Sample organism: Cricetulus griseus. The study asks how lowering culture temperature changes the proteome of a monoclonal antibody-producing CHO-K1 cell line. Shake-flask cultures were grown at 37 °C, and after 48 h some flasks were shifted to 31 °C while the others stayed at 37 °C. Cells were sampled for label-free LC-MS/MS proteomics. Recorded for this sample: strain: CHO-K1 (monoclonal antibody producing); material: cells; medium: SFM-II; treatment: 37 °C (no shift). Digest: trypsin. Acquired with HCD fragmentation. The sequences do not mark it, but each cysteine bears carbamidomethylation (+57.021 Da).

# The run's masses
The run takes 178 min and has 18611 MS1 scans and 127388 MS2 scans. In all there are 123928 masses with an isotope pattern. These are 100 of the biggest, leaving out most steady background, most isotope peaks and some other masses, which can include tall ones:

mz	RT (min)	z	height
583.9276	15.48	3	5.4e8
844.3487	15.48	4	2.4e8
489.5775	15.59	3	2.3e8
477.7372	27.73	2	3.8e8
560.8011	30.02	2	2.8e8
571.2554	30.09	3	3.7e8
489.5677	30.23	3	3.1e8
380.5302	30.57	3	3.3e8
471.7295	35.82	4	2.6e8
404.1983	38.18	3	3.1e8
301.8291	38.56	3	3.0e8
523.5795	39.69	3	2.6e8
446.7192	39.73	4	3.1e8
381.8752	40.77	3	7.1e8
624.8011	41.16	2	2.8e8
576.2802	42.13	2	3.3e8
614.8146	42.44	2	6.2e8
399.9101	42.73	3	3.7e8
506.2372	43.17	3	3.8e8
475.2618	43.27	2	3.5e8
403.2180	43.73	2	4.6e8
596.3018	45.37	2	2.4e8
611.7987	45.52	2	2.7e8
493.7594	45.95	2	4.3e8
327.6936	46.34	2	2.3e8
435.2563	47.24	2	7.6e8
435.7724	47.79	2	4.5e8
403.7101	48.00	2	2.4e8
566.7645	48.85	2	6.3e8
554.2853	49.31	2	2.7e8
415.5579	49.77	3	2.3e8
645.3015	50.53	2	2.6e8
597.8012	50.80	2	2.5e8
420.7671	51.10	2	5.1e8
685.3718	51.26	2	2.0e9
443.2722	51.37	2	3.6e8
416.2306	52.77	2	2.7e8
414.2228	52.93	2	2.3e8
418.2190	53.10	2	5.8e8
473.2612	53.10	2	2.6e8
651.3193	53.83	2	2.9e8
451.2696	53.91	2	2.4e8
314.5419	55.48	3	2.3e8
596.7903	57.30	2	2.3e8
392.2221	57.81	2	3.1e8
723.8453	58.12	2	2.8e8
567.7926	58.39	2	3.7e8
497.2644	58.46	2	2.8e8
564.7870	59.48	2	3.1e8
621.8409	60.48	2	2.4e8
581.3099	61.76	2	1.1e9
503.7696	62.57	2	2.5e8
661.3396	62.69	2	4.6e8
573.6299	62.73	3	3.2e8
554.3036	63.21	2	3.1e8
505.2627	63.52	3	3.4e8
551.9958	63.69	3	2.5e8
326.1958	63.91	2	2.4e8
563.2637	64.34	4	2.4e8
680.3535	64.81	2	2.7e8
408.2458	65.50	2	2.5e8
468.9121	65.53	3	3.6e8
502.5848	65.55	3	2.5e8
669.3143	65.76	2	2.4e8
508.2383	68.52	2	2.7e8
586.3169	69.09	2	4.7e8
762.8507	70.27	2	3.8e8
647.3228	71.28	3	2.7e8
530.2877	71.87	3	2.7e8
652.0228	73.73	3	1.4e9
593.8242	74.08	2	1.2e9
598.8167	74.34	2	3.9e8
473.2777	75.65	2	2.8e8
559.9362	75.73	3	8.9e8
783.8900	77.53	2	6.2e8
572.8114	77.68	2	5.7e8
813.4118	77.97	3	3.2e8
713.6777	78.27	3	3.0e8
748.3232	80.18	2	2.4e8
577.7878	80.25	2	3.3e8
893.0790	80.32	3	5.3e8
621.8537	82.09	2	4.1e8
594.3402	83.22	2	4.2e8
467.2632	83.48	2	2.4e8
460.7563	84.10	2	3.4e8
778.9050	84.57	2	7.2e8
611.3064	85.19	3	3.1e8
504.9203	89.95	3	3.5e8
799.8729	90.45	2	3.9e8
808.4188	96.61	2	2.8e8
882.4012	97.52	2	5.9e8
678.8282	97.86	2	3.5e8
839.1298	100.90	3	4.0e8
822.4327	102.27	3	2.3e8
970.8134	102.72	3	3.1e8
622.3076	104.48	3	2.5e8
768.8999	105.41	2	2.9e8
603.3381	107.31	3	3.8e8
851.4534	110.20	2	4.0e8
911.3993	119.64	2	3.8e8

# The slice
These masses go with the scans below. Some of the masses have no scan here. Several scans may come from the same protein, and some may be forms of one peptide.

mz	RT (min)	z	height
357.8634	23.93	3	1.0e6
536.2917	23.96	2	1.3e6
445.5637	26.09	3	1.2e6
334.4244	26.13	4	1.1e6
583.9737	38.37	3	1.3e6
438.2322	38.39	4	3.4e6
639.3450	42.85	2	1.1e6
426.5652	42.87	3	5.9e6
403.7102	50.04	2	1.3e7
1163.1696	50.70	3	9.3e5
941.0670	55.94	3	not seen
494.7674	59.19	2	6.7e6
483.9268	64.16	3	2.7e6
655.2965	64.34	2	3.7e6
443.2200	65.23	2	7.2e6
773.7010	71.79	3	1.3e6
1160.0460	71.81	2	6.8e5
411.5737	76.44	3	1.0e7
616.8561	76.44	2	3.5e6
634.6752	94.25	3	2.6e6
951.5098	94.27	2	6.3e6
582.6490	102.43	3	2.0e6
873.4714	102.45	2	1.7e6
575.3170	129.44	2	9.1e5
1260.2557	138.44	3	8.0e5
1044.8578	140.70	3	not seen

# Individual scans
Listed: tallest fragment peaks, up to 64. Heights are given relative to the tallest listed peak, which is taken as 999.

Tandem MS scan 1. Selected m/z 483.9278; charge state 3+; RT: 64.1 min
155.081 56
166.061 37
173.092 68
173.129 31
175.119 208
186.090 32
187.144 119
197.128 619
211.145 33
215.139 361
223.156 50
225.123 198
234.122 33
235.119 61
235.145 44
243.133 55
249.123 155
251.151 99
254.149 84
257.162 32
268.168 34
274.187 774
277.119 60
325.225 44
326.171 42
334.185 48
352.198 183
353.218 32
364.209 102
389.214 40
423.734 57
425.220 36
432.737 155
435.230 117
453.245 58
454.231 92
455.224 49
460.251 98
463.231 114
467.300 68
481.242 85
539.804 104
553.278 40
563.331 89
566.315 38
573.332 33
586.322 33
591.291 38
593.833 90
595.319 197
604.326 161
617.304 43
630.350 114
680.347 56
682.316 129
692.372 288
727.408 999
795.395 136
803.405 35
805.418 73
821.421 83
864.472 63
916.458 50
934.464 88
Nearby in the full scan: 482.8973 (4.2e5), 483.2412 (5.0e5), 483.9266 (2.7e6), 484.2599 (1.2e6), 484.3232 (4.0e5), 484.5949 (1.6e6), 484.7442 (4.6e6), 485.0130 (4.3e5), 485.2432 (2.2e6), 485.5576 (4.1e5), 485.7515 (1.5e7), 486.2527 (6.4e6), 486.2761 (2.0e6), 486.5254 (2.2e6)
Labelled peaks: y1 (175.119); y2 (274.187); y3 (389.214); y4 (460.251); y5 (573.332); y6 (630.350); y7 (727.408); y7++ (364.209); y8 (864.472); y8++ (432.737); y10++ (539.804); y11++ (604.326); b2 (243.133); y2-NH3 (257.162); y8-H2O++ (423.734); y11-H2O++ (595.319); b2-H2O (225.123); a2 (215.139); int(PG) (155.081); int(LH-CO) (223.156); int(HP) (235.119); int(LH) (251.151); int(TLH-H2O) (334.185); int(TLH) (352.198); int(PGLAD) (454.231); int(ETLH) (481.242)
Plausible peptides:
1. ELETLHPGLADVR	99%
Protein: Molybdopterin synthase sulfur carrier subunit (Mocs2, A0A8C2QMN9)

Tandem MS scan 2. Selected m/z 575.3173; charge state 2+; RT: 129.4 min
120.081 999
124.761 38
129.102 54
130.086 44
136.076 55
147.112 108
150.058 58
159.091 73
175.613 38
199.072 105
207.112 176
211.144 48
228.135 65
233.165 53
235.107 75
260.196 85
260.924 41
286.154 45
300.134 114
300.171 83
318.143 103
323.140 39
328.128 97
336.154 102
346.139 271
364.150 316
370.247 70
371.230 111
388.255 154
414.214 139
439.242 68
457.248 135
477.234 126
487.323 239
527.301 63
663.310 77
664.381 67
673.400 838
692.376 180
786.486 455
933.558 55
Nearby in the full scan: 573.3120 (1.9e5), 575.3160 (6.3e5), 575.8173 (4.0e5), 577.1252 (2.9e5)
Labelled peaks: y1 (147.112); y2 (260.196); y3 (388.255); y4 (487.323); y5 (673.400); y6 (786.486); y7 (933.558); b3 (364.150); b4 (477.234); b5 (663.310); y1-H2O (129.102); y1-NH3 (130.086); y3-H2O (370.247); y3-NH3 (371.230); b2-H2O (199.072); b3-H2O (346.139); a3 (336.154); int(SF-CO) (207.112); int(VQ) (228.135); int(SF) (235.107); int(WV) (286.154); int(IW) (300.171); int(WVQ) (414.214); imm(F) (120.081); imm(W) (159.091)
Plausible peptides:
1. [Acetyl]-SSFIWVQLK	99%
Protein: Programmed cell death 6-interacting protein (Pdcd6ip, A0A9J7FXQ8)

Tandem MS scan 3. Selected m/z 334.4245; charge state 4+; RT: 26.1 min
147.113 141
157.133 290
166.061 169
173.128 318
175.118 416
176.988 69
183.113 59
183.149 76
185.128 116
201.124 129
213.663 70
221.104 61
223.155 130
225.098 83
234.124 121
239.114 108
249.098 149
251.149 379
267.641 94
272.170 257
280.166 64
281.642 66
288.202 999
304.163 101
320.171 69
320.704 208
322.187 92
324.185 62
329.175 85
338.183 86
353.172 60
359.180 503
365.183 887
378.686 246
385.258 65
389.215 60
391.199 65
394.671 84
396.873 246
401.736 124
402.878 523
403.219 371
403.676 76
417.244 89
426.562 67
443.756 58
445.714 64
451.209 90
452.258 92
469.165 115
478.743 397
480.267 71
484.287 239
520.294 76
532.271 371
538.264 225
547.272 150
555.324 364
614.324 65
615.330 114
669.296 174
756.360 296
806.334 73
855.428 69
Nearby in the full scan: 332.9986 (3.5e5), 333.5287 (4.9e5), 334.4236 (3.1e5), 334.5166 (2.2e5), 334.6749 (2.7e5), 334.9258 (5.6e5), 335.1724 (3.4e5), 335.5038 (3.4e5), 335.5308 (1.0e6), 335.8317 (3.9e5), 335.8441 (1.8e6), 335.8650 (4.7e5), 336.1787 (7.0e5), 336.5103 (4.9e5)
Labelled peaks: y1 (175.118); y2 (288.202); y4 (532.271); y6 (756.360); y6++ (378.686); y7 (855.428); y8++ (478.743); y9++ (547.272); y9+++ (365.183); y10+++ (402.878); y11++++ (320.171); y9-H2O++ (538.264); int(ALH) (322.187); int(HTV) (338.183); int(SHED) (469.165)
Plausible peptides:
1. GALHTVSHEDIR	99%
Protein: Liprin-alpha-1 isoform X1 (Ppfia1, A0A9J7JI98)

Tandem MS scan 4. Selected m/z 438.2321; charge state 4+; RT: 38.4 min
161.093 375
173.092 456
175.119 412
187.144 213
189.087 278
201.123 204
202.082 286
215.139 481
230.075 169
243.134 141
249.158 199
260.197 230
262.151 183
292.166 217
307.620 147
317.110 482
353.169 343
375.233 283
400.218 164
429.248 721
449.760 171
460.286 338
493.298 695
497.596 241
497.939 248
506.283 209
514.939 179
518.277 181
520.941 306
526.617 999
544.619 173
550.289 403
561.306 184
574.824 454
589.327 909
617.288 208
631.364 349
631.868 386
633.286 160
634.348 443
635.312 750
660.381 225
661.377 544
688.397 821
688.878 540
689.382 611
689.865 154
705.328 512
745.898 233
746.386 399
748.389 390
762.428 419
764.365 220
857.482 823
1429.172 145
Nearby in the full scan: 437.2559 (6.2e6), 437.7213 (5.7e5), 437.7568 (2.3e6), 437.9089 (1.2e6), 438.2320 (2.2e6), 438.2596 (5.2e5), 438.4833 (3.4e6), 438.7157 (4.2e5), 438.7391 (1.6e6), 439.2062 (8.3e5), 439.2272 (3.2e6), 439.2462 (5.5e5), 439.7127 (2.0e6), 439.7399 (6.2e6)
Labelled peaks: y8 (857.482); y8++ (429.248); y9++ (493.298); y10++ (574.824); y11++ (631.364); y12++ (688.878); y13++ (745.898); y13+++ (497.596); y14+++ (526.617); y15+++ (550.289); b2 (173.092); int(SND) (317.110); y11++ isotope (631.868); y12++ isotope (689.382)
Plausible peptides:
1. TASNDLYKPLRAEGSK	99%
Protein: Programmed cell death 6-interacting protein (Pdcd6ip, A0A9J7FXQ8)

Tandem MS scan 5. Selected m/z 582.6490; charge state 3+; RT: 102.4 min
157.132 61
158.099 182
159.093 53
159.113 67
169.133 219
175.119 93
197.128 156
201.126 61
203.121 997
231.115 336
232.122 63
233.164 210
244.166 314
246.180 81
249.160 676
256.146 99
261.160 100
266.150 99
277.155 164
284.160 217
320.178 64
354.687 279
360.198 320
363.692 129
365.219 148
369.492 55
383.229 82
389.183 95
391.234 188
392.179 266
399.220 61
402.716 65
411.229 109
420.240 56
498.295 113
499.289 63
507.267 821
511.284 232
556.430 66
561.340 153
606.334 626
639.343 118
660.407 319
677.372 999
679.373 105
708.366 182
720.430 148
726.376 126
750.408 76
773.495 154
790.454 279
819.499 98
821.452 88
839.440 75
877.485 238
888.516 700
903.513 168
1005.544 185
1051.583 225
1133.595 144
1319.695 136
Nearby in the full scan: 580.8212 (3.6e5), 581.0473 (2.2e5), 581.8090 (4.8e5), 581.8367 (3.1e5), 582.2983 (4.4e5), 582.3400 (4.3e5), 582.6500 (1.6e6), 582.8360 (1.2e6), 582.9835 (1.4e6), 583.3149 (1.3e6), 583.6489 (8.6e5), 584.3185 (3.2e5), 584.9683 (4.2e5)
Labelled peaks: y1 (175.119); y3 (360.198); y4 (507.267); y5 (606.334); y6 (677.372); y7 (790.454); y8 (877.485); y9 (1005.544); y10 (1133.595); y12 (1319.695); b2 (231.115); a2 (203.121); int(VP-CO) (169.133); int(VP) (197.128); int(PVS-H2O) (266.150); int(PVS) (284.160); int(VPVS) (383.229); int(PVSVQ) (511.284); int(PVSVQQ) (639.343)
Plausible peptides:
1. MVPVSVQQSLAVFGQR	99%
Protein: Programmed cell death 6-interacting protein (Pdcd6ip, A0A9J7FXQ8)
Likely interfering peptide: LYDIVAVFPK/2 at m/z 582.84, with y2 (244.166); b2 (277.155); y3 (391.234); b3 (392.179); y5 (561.340); y6 (660.407); y8 (888.516); y9 (1051.583)

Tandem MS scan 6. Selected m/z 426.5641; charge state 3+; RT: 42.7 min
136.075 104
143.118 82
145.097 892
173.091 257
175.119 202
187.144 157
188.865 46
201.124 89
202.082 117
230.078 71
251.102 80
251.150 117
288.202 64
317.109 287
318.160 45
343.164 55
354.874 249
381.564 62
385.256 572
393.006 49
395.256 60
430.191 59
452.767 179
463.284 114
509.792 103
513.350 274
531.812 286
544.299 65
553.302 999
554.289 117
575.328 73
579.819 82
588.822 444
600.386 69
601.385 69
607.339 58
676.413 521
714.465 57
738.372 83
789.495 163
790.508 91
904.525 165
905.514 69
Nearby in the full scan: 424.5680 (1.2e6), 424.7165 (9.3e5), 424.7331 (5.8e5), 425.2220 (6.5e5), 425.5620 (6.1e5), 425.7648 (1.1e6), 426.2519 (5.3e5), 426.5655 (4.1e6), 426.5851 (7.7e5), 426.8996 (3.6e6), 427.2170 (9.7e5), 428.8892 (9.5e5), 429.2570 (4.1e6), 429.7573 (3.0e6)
Against scan 4, the neutral mass is about 472.23 Da lighter. Recurring here: scan 4's b2. Shifted by that mass, divided by the ion's charge: that scan's y8 to 385.256 (y3 here), y11++ to 395.256 (y6++ here), y12++ to 452.767 (y7++ here), y13++ to 509.792 (y8++ here).
Labelled peaks: y1 (175.119); y2 (288.202); y3 (385.256); y4 (513.350); y5 (676.413); y6 (789.495); y6++ (395.256); y7 (904.525); y7++ (452.767); y8++ (509.792); y9++ (553.302); y10++ (588.822); b2 (173.091); y9-H2O++ (544.299); y10-H2O++ (579.819); a2 (145.097); int(SN) (202.082); int(ND) (230.078); int(SND) (317.109); int(NDL) (343.164); int(SNDL) (430.191); imm(Y) (136.075)
Plausible peptides:
1. TASNDLYKPLR	99%
Protein: Programmed cell death 6-interacting protein (Pdcd6ip, A0A9J7FXQ8)

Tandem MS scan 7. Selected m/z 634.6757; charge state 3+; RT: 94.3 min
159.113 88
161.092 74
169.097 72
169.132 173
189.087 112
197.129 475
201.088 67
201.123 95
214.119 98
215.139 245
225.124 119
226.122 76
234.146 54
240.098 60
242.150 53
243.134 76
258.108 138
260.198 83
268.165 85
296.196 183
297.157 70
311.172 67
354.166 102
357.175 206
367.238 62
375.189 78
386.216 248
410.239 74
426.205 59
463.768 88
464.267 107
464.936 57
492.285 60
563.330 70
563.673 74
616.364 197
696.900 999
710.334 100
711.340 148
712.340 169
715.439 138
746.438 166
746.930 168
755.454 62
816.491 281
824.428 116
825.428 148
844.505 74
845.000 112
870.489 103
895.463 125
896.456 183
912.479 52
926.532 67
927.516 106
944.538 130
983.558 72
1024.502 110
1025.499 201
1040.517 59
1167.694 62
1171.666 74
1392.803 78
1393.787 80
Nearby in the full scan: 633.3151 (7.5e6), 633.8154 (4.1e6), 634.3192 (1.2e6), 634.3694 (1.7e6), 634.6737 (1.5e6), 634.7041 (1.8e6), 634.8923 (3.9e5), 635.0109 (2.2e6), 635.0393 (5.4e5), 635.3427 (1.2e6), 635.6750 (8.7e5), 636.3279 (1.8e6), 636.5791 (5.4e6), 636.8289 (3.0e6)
Labelled peaks: y2 (260.198); y5 (616.364); y6 (715.439); y7 (816.491); y8 (944.538); y11 (1171.666); b2 (189.087); b4 (375.189); y8-H2O (926.532); y8-NH3 (927.516); y8-H2O++ (463.768); y8-NH3++ (464.267); b3-H2O (258.108); b4-H2O (357.175); a2 (161.092)
Plausible peptides:
1. STSVVEQGGIQTVDQLIK	90%
Protein: Programmed cell death 6-interacting protein (Pdcd6ip, A0A9J7FXQ8)

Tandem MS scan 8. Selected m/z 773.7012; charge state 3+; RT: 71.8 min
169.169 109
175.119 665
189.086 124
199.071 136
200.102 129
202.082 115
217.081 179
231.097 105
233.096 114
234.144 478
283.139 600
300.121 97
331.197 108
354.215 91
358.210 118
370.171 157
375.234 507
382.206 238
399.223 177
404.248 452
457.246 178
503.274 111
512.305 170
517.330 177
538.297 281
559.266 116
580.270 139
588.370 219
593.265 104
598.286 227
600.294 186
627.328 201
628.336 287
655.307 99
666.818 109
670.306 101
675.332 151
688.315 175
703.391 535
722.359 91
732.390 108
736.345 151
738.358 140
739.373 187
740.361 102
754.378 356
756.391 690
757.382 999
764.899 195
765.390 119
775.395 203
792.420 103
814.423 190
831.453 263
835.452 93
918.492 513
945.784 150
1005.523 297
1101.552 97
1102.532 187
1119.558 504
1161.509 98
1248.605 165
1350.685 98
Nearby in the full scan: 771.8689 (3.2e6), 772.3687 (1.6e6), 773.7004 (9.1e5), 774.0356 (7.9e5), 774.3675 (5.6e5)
Labelled peaks: y2 (234.144); y4 (404.248); y5 (517.330); y6 (588.370); y7 (703.391); y8 (831.453); y9 (918.492); y10 (1005.523); y11 (1119.558); y12 (1248.605); y13++ (675.332); b2 (217.081); b6 (598.286); b7 (655.307); b8 (754.378); y8-NH3 (814.423); y11-H2O (1101.552); y11-NH3 (1102.532); y13-NH3++ (666.818); b2-H2O (199.071); b6-H2O (580.270); a2 (189.086); int(PGQ) (283.139); int(SPGQ) (370.171); int(PGQV) (382.206); int(PGQVGV) (538.297)
Plausible peptides:
1. ESPGQVGVSETENSSQDALGLSK	99%
Protein: Liprin-alpha-1 isoform X1 (Ppfia1, A0A9J7JI98)

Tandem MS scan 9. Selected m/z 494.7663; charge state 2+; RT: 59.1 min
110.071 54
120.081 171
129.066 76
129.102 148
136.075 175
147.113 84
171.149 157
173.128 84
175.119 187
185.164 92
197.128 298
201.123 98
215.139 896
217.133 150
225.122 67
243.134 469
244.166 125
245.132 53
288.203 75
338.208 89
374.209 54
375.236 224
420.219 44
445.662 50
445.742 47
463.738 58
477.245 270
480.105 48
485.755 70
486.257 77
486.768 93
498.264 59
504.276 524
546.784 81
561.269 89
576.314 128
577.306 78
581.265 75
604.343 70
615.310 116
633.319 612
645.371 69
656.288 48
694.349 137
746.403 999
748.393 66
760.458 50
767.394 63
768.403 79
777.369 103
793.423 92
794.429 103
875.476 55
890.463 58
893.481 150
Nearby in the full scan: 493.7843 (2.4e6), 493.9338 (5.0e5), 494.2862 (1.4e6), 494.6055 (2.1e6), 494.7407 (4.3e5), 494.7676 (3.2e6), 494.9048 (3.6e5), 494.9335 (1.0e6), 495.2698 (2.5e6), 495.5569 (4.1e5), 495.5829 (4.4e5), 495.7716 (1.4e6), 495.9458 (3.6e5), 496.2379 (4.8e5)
Labelled peaks: y1 (175.119); y2 (288.203); y3 (375.236); y4 (504.276); y5 (633.319); y6 (746.403); b2 (243.134); y5-H2O (615.310); b2-H2O (225.122); b3-H2O (338.208); a2 (215.139); precursor-NH3++ (486.257); int(SL-CO) (173.128); int(SL) (201.123)
Plausible peptides:
1. EILEESLR	99%
Protein: Programmed cell death 6-interacting protein (Pdcd6ip, A0A9J7FXQ8)
Likely interfering peptide: SQIHDIVLVGGSTR/3 at m/z 494.61, with y4 (420.219); y6 (576.314); b5 (581.265); b6 (694.349); b7 (793.423)

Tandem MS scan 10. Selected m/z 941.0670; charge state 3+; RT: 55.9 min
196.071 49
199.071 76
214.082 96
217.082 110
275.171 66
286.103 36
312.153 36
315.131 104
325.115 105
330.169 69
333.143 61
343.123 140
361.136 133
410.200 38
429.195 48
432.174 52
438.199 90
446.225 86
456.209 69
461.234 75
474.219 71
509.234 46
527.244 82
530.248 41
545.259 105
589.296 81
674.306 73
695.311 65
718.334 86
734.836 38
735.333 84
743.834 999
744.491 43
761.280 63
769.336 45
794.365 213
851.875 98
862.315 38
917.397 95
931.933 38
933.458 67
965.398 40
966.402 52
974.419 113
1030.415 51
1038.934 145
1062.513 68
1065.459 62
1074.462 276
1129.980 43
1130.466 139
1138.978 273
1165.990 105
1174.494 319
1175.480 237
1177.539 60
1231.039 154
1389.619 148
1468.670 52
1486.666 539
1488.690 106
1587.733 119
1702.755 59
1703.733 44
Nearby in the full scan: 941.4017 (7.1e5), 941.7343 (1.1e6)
Labelled peaks: y2 (275.171); y4 (461.234); y6 (589.296); y7 (718.334); y9 (933.458); y10 (1062.513); y11 (1177.539); y13 (1389.619); y13++ (695.311); y14 (1486.666); y14++ (743.834); y15 (1587.733); y15++ (794.365); y16 (1702.755); y16++ (851.875); y17++ (917.397); y18++ (974.419); y19++ (1038.934); y20++ (1074.462); y21++ (1138.978); y22++ (1174.494); y23++ (1231.039); b4 (361.136); b5 (474.219); b6 (545.259); b7 (674.306); y14-H2O (1468.670); y14-H2O++ (734.836); y14-NH3++ (735.333); y18-H2O++ (965.398); y19-NH3++ (1030.415); y20-H2O++ (1065.459); y21-H2O++ (1129.980); y21-NH3++ (1130.466); y22-NH3++ (1165.990); b3-H2O (214.082); b4-H2O (343.123); b5-H2O (456.209); b6-H2O (527.244); a4 (333.143); a5 (446.225); int(SE-H2O) (199.071); int(SE) (217.082); int(SEL-H2O) (312.153); int(AEN) (315.131); int(SEL) (330.169)
Plausible peptides:
1. GSSELAEAENMDTPPDDESKEGAGEQK	99%
Protein: Interleukin enhancer-binding factor 3 isoform X1 (Ilf3, A0A9J7FV24)

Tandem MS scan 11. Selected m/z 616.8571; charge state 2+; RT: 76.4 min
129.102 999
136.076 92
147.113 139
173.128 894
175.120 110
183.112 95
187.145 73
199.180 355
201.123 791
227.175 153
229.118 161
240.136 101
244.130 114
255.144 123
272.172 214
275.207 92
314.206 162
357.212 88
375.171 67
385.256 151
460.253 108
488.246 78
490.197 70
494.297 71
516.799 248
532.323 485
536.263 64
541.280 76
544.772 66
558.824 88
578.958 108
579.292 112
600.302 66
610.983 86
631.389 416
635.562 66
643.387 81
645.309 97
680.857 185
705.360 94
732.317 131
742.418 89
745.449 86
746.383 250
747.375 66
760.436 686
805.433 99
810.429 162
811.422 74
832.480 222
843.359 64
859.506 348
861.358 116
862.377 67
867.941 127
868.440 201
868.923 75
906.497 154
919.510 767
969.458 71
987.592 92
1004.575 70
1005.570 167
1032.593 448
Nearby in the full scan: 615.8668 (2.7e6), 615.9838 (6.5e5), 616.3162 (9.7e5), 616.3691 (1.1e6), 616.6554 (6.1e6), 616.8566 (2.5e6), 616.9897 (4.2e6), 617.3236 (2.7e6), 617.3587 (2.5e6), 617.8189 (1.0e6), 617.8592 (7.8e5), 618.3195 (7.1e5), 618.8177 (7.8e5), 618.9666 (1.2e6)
Labelled peaks: y1 (147.113); y2 (275.207); y6 (745.449); y7 (832.480); y8 (919.510); y8++ (460.253); y9 (1032.593); y9++ (516.799); b2 (201.123); b3 (314.206); y1-H2O (129.102); b2-H2O (183.112); a2 (173.128)
Plausible peptides:
1. SLLSSLDELKK	99%
Protein: Programmed cell death 6-interacting protein (Pdcd6ip, A0A9J7FXQ8)
Likely interfering peptide: LDKMDEEKVEVFLPR/3 at m/z 616.65, with y1 (175.120); b2 (229.118); y2 (272.172); b3 (357.212); y3 (385.256); y4 (532.323); y5 (631.389); y6 (760.436); y7 (859.506); y8 (987.592)

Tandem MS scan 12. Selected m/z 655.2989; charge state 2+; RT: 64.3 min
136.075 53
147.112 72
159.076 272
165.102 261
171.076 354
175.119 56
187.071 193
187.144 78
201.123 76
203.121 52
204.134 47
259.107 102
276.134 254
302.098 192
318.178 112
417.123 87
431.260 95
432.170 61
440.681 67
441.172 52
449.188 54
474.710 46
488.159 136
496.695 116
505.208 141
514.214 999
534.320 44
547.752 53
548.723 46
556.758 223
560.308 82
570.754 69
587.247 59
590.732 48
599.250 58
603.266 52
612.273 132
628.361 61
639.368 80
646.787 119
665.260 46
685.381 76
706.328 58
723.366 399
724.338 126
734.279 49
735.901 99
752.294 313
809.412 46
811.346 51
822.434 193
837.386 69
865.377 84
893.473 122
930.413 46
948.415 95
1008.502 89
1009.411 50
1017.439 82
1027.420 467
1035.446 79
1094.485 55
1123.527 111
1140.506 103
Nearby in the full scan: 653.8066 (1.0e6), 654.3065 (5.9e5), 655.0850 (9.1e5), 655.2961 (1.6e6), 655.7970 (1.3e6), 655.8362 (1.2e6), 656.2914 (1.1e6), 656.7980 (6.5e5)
Labelled peaks: y1 (147.112); y2 (204.134); y3 (318.178); y4 (431.260); y5 (560.308); y6 (723.366); y7 (822.434); y8 (893.473); y9 (1008.502); y10 (1123.527); b2 (187.071); b3 (302.098); b4 (417.123); b5 (488.159); a2 (159.076); precursor-NH3++ (646.787); imm(Y) (136.075)
Plausible peptides:
1. DADDAVYELNGK	99%
Protein: Serine and arginine-rich splicing factor 4 (Srsf4, A0A8C2MTP7)

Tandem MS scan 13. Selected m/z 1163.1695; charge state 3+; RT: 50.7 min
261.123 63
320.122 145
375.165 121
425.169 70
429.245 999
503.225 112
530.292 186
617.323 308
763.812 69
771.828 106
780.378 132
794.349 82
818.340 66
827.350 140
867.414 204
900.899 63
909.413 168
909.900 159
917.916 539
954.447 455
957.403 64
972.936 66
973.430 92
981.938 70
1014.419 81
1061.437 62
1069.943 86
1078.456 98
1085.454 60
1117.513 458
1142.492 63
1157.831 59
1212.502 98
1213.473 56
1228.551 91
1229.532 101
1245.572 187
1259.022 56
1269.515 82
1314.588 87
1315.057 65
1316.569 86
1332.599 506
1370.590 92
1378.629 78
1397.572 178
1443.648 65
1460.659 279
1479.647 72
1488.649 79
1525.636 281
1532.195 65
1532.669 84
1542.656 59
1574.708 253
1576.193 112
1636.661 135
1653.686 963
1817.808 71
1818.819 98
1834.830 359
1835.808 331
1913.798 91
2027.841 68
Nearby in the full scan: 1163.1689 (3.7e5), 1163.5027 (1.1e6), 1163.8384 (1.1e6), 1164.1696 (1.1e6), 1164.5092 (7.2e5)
Labelled peaks: y4 (429.245); y5 (530.292); y6 (617.323); y7 (780.378); y8 (867.414); y9 (954.447); y10 (1117.513); y11 (1245.572); y12 (1332.599); y13 (1460.659); y14 (1574.708); y16 (1834.830); y16++ (917.916); y17++ (981.938); y23++ (1314.588); y24++ (1378.629); y26++ (1488.649); y27++ (1532.195); b4 (425.169); b11 (1212.502); b12 (1269.515); b13 (1397.572); b14 (1525.636); b15 (1653.686); b15++ (827.350); b17 (1913.798); b17++ (957.403); b18 (2027.841); b18++ (1014.419); b19++ (1078.456); y11-NH3 (1228.551); y13-NH3 (1443.648); y16-NH3 (1817.808); y16-NH3++ (909.413); y17-H2O++ (972.936); y17-NH3++ (973.430); y26-H2O++ (1479.647); b3-H2O (320.122); b15-NH3 (1636.661); b15-H2O++ (818.340); b19-NH3++ (1069.943); b22-NH3++ (1259.022); int(PY) (261.123); int(PYN) (375.165); int(QPYN) (503.225); y16-NH3 isotope (1818.819)
Plausible peptides:
1. SSYSSGYQSHQGQQQPYNQSQYSSYSTPQGK	99%
Protein: Interleukin enhancer-binding factor 3 isoform X1 (Ilf3, A0A9J7FV24)

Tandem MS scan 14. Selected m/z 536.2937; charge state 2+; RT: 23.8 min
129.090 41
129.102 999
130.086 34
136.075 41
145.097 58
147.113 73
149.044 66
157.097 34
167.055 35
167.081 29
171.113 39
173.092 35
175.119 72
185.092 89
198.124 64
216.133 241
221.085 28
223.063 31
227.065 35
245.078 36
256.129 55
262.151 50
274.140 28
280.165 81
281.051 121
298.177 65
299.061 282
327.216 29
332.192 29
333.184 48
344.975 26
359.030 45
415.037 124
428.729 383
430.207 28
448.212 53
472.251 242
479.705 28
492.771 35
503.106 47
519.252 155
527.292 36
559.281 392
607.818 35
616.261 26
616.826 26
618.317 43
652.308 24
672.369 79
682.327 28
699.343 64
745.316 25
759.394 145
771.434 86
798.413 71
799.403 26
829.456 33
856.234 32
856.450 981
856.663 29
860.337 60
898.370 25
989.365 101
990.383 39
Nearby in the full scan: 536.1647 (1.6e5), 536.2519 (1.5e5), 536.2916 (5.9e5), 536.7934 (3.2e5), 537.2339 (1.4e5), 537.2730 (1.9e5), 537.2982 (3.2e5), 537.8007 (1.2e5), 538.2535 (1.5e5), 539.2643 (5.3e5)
Labelled peaks: y1 (175.119); y2 (262.151); y5 (559.281); y6 (672.369); y7 (759.394); y8 (856.450); y8++ (428.729); y9++ (492.771); b2 (216.133); b2-H2O (198.124); b7-H2O++ (332.192); precursor-H2O++ (527.292); int(PSL-H2O) (280.165); int(PSL) (298.177)
Plausible peptides:
1. SKPSLPAESR	99%
Protein: Serine and arginine-rich splicing factor 4 (Srsf4, A0A8C2MTP7)

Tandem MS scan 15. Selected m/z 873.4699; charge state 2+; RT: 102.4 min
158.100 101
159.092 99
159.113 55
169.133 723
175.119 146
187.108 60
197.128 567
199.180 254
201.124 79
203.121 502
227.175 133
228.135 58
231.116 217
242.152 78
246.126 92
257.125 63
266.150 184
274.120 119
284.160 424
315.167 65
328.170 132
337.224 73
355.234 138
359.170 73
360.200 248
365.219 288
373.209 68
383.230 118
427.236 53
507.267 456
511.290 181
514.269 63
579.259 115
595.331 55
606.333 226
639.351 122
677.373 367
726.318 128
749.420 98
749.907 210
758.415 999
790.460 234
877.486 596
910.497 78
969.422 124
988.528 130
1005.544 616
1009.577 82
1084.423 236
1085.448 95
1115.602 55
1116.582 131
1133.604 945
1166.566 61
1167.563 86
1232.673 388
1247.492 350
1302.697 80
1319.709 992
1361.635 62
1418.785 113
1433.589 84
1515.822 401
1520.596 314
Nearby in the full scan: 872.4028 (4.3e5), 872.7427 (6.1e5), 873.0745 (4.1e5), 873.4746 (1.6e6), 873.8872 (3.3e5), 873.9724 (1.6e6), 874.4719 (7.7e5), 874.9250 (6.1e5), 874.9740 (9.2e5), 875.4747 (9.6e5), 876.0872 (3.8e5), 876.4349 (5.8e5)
The same neutral mass as scan 5, in a different charge state and at about the same time. The peaks in common include scan 5's y4, y5, y6, y7, y8, y9, y10 and y12.
Labelled peaks: y1 (175.119); y3 (360.200); y4 (507.267); y5 (606.333); y6 (677.373); y7 (790.460); y8 (877.486); y9 (1005.544); y10 (1133.604); y11 (1232.673); y12 (1319.709); y13 (1418.785); y14 (1515.822); y14++ (758.415); b2 (231.116); b3 (328.170); b4 (427.236); b5 (514.269); y9-NH3 (988.528); y10-H2O (1115.602); y10-NH3 (1116.582); y12-NH3 (1302.697); y14-H2O++ (749.420); y14-NH3++ (749.907); b6-H2O (595.331); a2 (203.121); int(VS-CO) (159.113); int(VP-CO) (169.133); int(VS) (187.108); int(VP) (197.128); int(SL) (201.124); int(VQ) (228.135); int(QQ) (257.125); int(PVS-H2O) (266.150); int(PVS) (284.160); int(SVQ) (315.167); int(VPVS) (383.230); int(PVSVQ) (511.290)
Plausible peptides:
1. MVPVSVQQSLAVFGQR	99%
Protein: Programmed cell death 6-interacting protein (Pdcd6ip, A0A9J7FXQ8)

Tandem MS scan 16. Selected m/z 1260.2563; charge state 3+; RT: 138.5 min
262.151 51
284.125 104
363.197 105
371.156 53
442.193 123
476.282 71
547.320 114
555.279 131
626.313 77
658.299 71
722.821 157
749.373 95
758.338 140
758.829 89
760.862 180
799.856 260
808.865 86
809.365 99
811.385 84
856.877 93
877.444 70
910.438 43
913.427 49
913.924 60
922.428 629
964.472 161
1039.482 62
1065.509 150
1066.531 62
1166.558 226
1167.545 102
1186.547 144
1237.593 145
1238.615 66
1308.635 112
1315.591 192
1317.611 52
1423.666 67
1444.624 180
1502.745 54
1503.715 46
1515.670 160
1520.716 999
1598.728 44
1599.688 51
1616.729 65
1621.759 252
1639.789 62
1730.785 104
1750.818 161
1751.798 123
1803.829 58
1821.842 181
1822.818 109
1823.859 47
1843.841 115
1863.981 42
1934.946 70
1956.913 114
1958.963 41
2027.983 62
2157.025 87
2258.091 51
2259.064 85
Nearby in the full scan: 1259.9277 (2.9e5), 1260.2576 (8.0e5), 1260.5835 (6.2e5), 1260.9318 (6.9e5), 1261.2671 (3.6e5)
Labelled peaks: y2 (262.151); y3 (363.197); y4 (476.282); y5 (547.320); y7 (749.373); y8 (877.444); y9 (964.472); y10 (1065.509); y11 (1166.558); y12 (1237.593); y13 (1308.635); y14 (1423.666); y15 (1520.716); y15++ (760.862); y16 (1621.759); y16++ (811.385); y17 (1750.818); y18 (1821.842); y19 (1934.946); b14++ (758.829); b15++ (809.365); b21 (2259.064); b31++ (1616.729); y15-NH3 (1503.715); y18-H2O (1803.829); y35-H2O++ (1823.859); b15-H2O (1599.688); b17-H2O++ (913.924); int(PDA) (284.125)
Plausible peptides:
1. [Carbamyl]-AAADALAFHEFEEATNLLAETPDAATTSQSDALTSR	60%
Protein: Protein YIPF (Yipf2, A0A061I5R9), if the peptide is right

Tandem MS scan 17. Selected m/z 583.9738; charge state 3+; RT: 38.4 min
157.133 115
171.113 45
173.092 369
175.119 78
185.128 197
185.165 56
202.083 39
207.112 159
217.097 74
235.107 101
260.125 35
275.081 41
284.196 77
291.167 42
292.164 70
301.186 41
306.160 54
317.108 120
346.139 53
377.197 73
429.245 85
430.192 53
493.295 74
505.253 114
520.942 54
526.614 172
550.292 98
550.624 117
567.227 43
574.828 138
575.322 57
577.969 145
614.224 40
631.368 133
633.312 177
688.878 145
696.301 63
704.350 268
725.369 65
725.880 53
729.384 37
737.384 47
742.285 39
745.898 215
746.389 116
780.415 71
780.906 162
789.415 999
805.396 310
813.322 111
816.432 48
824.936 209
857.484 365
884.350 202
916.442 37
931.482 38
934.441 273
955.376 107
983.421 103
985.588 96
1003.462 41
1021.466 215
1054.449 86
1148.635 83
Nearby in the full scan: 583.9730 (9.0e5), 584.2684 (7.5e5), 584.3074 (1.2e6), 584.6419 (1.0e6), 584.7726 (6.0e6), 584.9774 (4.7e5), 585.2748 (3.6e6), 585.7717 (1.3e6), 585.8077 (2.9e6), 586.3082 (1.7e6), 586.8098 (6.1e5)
The same neutral mass as scan 4, in a different charge state and at about the same time. The peaks in common include scan 4's y8++, y9++, y10++, y11++, y12++, y13++, y14+++ and y15+++.
Labelled peaks: y3 (291.167); y8 (857.484); y8++ (429.245); y9 (985.588); y9++ (493.295); y10 (1148.635); y10++ (574.828); y11++ (631.368); y12++ (688.878); y13++ (745.898); y14++ (789.415); y14+++ (526.614); y15++ (824.936); y15+++ (550.292); b2 (173.092); b3 (260.125); y13-NH3++ (737.384); y14-H2O++ (780.415); y14-NH3++ (780.906); y15-NH3++ (816.432); precursor-H2O+++ (577.969); int(SN) (202.083); int(YK) (292.164); int(SND) (317.108); int(SNDL) (430.192); y15+++ isotope (550.624)
Plausible peptides:
1. TASNDLYKPLRAEGSK	99%
Protein: Programmed cell death 6-interacting protein (Pdcd6ip, A0A9J7FXQ8)
Likely interfering peptide: FSETAQQAMR/2 at m/z 584.77, with y1 (175.119); b2 (235.107); y2 (306.160); y3 (377.197); y4 (505.253); y5 (633.312); y6 (704.350); y7 (805.396); y8 (934.441)

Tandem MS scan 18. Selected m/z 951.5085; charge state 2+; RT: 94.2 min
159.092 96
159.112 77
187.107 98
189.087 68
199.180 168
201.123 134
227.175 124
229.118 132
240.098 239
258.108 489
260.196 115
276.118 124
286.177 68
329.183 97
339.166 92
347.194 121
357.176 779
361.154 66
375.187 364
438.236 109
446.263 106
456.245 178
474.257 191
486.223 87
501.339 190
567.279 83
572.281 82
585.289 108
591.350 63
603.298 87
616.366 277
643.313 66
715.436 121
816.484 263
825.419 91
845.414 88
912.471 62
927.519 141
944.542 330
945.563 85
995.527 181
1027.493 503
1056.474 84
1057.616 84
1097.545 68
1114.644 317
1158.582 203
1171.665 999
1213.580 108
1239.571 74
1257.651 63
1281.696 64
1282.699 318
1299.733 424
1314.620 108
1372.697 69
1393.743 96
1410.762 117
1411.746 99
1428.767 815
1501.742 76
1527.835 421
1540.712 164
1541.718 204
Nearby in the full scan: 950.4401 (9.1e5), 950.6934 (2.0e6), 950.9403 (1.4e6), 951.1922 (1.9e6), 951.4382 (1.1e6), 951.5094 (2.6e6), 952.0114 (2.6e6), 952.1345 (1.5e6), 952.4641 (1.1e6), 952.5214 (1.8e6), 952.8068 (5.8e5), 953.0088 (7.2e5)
The same neutral mass as scan 7, at another charge and at about the same time. Shared peaks include scan 7's b2, b4, y2, y5, y6, y7, y8 and y11.
Labelled peaks: y2 (260.196); y4 (501.339); y5 (616.366); y6 (715.436); y7 (816.484); y8 (944.542); y9 (1057.616); y10 (1114.644); y11 (1171.665); y12 (1299.733); y13 (1428.767); y14 (1527.835); b2 (189.087); b3 (276.118); b4 (375.187); b5 (474.257); b6 (603.298); y8-NH3 (927.519); y12-NH3 (1282.699); y13-H2O (1410.762); y13-NH3 (1411.746); b3-H2O (258.108); b4-H2O (357.176); b5-H2O (456.245); b6-H2O (585.289); a4 (347.194); a5 (446.263); int(SV-CO) (159.112); int(SV) (187.107); int(LI-CO) (199.180); int(TV) (201.123); int(LI) (227.175); int(VE) (229.118); int(SVV) (286.177); int(QTV) (329.183)
Plausible peptides:
1. STSVVEQGGIQTVDQLIK	99%
Protein: Programmed cell death 6-interacting protein (Pdcd6ip, A0A9J7FXQ8)

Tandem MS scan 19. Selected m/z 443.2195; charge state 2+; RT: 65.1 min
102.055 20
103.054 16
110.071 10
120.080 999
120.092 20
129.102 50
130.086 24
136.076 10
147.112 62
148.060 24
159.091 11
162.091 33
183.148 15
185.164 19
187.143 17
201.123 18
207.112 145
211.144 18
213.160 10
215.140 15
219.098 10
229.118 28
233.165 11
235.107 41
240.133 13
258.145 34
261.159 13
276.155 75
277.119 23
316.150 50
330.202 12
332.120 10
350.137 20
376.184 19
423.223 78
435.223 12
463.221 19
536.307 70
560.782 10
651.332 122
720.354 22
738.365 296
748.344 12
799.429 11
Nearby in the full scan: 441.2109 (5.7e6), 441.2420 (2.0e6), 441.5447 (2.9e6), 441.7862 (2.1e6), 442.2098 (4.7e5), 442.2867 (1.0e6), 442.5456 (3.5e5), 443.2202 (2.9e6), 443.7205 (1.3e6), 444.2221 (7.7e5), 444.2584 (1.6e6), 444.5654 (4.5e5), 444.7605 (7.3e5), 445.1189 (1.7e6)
Labelled peaks: y1 (147.112); y2 (276.155); y3 (423.223); y4 (536.307); y5 (651.332); y6 (738.365); b2 (235.107); b3 (350.137); b4 (463.221); y1-H2O (129.102); y1-NH3 (130.086); y2-H2O (258.145); y6-H2O (720.354); b3-H2O (332.120); a2 (207.112); a4 (435.223); int(DL-CO) (201.123); int(DL) (229.118); int(LF-CO) (233.165); int(LF) (261.159); int(FE) (277.119); int(SDL) (316.150); int(DLF) (376.184); imm(E) (102.055); imm(F) (120.080)
Plausible peptides:
1. FSDLFEK	99%
Protein: Programmed cell death 6-interacting protein (Pdcd6ip, A0A9J7FXQ8)

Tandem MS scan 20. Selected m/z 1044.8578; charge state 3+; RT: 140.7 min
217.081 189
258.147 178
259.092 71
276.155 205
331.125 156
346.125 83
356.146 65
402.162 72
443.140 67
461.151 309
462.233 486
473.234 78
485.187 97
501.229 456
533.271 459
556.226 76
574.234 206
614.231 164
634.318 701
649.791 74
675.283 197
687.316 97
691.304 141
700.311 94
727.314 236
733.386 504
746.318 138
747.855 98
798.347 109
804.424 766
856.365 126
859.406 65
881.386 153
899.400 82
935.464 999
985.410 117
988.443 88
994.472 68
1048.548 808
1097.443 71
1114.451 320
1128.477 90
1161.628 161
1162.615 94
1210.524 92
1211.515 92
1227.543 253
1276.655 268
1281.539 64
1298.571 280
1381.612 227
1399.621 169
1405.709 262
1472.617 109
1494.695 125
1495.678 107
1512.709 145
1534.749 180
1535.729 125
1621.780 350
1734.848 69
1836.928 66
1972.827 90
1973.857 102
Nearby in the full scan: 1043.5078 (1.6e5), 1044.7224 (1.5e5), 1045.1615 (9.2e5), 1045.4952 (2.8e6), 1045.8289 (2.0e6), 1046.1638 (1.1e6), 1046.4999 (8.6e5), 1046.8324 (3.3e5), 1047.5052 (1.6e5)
Labelled peaks: none made
Plausible peptides: unknown

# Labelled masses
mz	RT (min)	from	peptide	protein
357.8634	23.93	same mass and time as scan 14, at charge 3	SKPSLPAESR	Srsf4
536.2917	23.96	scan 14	SKPSLPAESR	Srsf4
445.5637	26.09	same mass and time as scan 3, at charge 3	GALHTVSHEDIR	Ppfia1
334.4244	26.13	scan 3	GALHTVSHEDIR	Ppfia1
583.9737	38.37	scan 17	TASNDLYKPLRAEGSK	Pdcd6ip
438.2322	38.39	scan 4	TASNDLYKPLRAEGSK	Pdcd6ip
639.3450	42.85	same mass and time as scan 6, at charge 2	TASNDLYKPLR	Pdcd6ip
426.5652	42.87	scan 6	TASNDLYKPLR	Pdcd6ip
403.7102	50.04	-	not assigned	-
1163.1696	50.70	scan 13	SSYSSGYQSHQGQQQPYNQSQYSSYSTPQGK	Ilf3
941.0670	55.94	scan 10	GSSELAEAENMDTPPDDESKEGAGEQK	Ilf3
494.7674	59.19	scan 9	EILEESLR	Pdcd6ip
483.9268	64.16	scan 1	ELETLHPGLADVR	Mocs2
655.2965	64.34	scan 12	DADDAVYELNGK	Srsf4
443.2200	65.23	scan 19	FSDLFEK	Pdcd6ip
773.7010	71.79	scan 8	ESPGQVGVSETENSSQDALGLSK	Ppfia1
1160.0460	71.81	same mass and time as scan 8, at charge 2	ESPGQVGVSETENSSQDALGLSK	Ppfia1
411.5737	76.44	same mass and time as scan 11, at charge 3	SLLSSLDELKK	Pdcd6ip
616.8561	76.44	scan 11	SLLSSLDELKK	Pdcd6ip
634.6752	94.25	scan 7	STSVVEQGGIQTVDQLIK	Pdcd6ip
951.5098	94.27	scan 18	STSVVEQGGIQTVDQLIK	Pdcd6ip
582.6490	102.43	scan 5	MVPVSVQQSLAVFGQR	Pdcd6ip
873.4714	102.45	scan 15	MVPVSVQQSLAVFGQR	Pdcd6ip
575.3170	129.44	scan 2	[Acetyl]-SSFIWVQLK	Pdcd6ip
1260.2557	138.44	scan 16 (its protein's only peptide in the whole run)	[Carbamyl]-AAADALAFHEFEEATNLLAETPDAATTSQSDALTSR (uncertain)	Yipf2, if the peptide is right (rests on one peptide)
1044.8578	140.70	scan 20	not assigned	-

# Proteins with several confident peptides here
- Scans 2, 4, 5, 6, 7, 9, 11, 15, 17, 18 and 19: 8 peptides of Programmed cell death 6-interacting protein (Pdcd6ip, A0A9J7FXQ8). These scans cover residues 2-10, 356-378, 426-443, 454-461, 484-499 and 559-569 of its 872 residues.
- Scans 3 and 8: 2 peptides of Liprin-alpha-1 isoform X1 (Ppfia1, A0A9J7JI98). These scans cover residues 756-767 and 824-846 of its 1222 residues.
- Scans 10 and 13: 2 peptides of Interleukin enhancer-binding factor 3 isoform X1 (Ilf3, A0A9J7FV24). These scans cover residues 73-99 and 766-796 of its 918 residues.
- Scans 12 and 14: 2 peptides of Serine and arginine-rich splicing factor 4 (Srsf4, A0A8C2MTP7). These scans cover residues 47-58 and 447-456 of its 491 residues.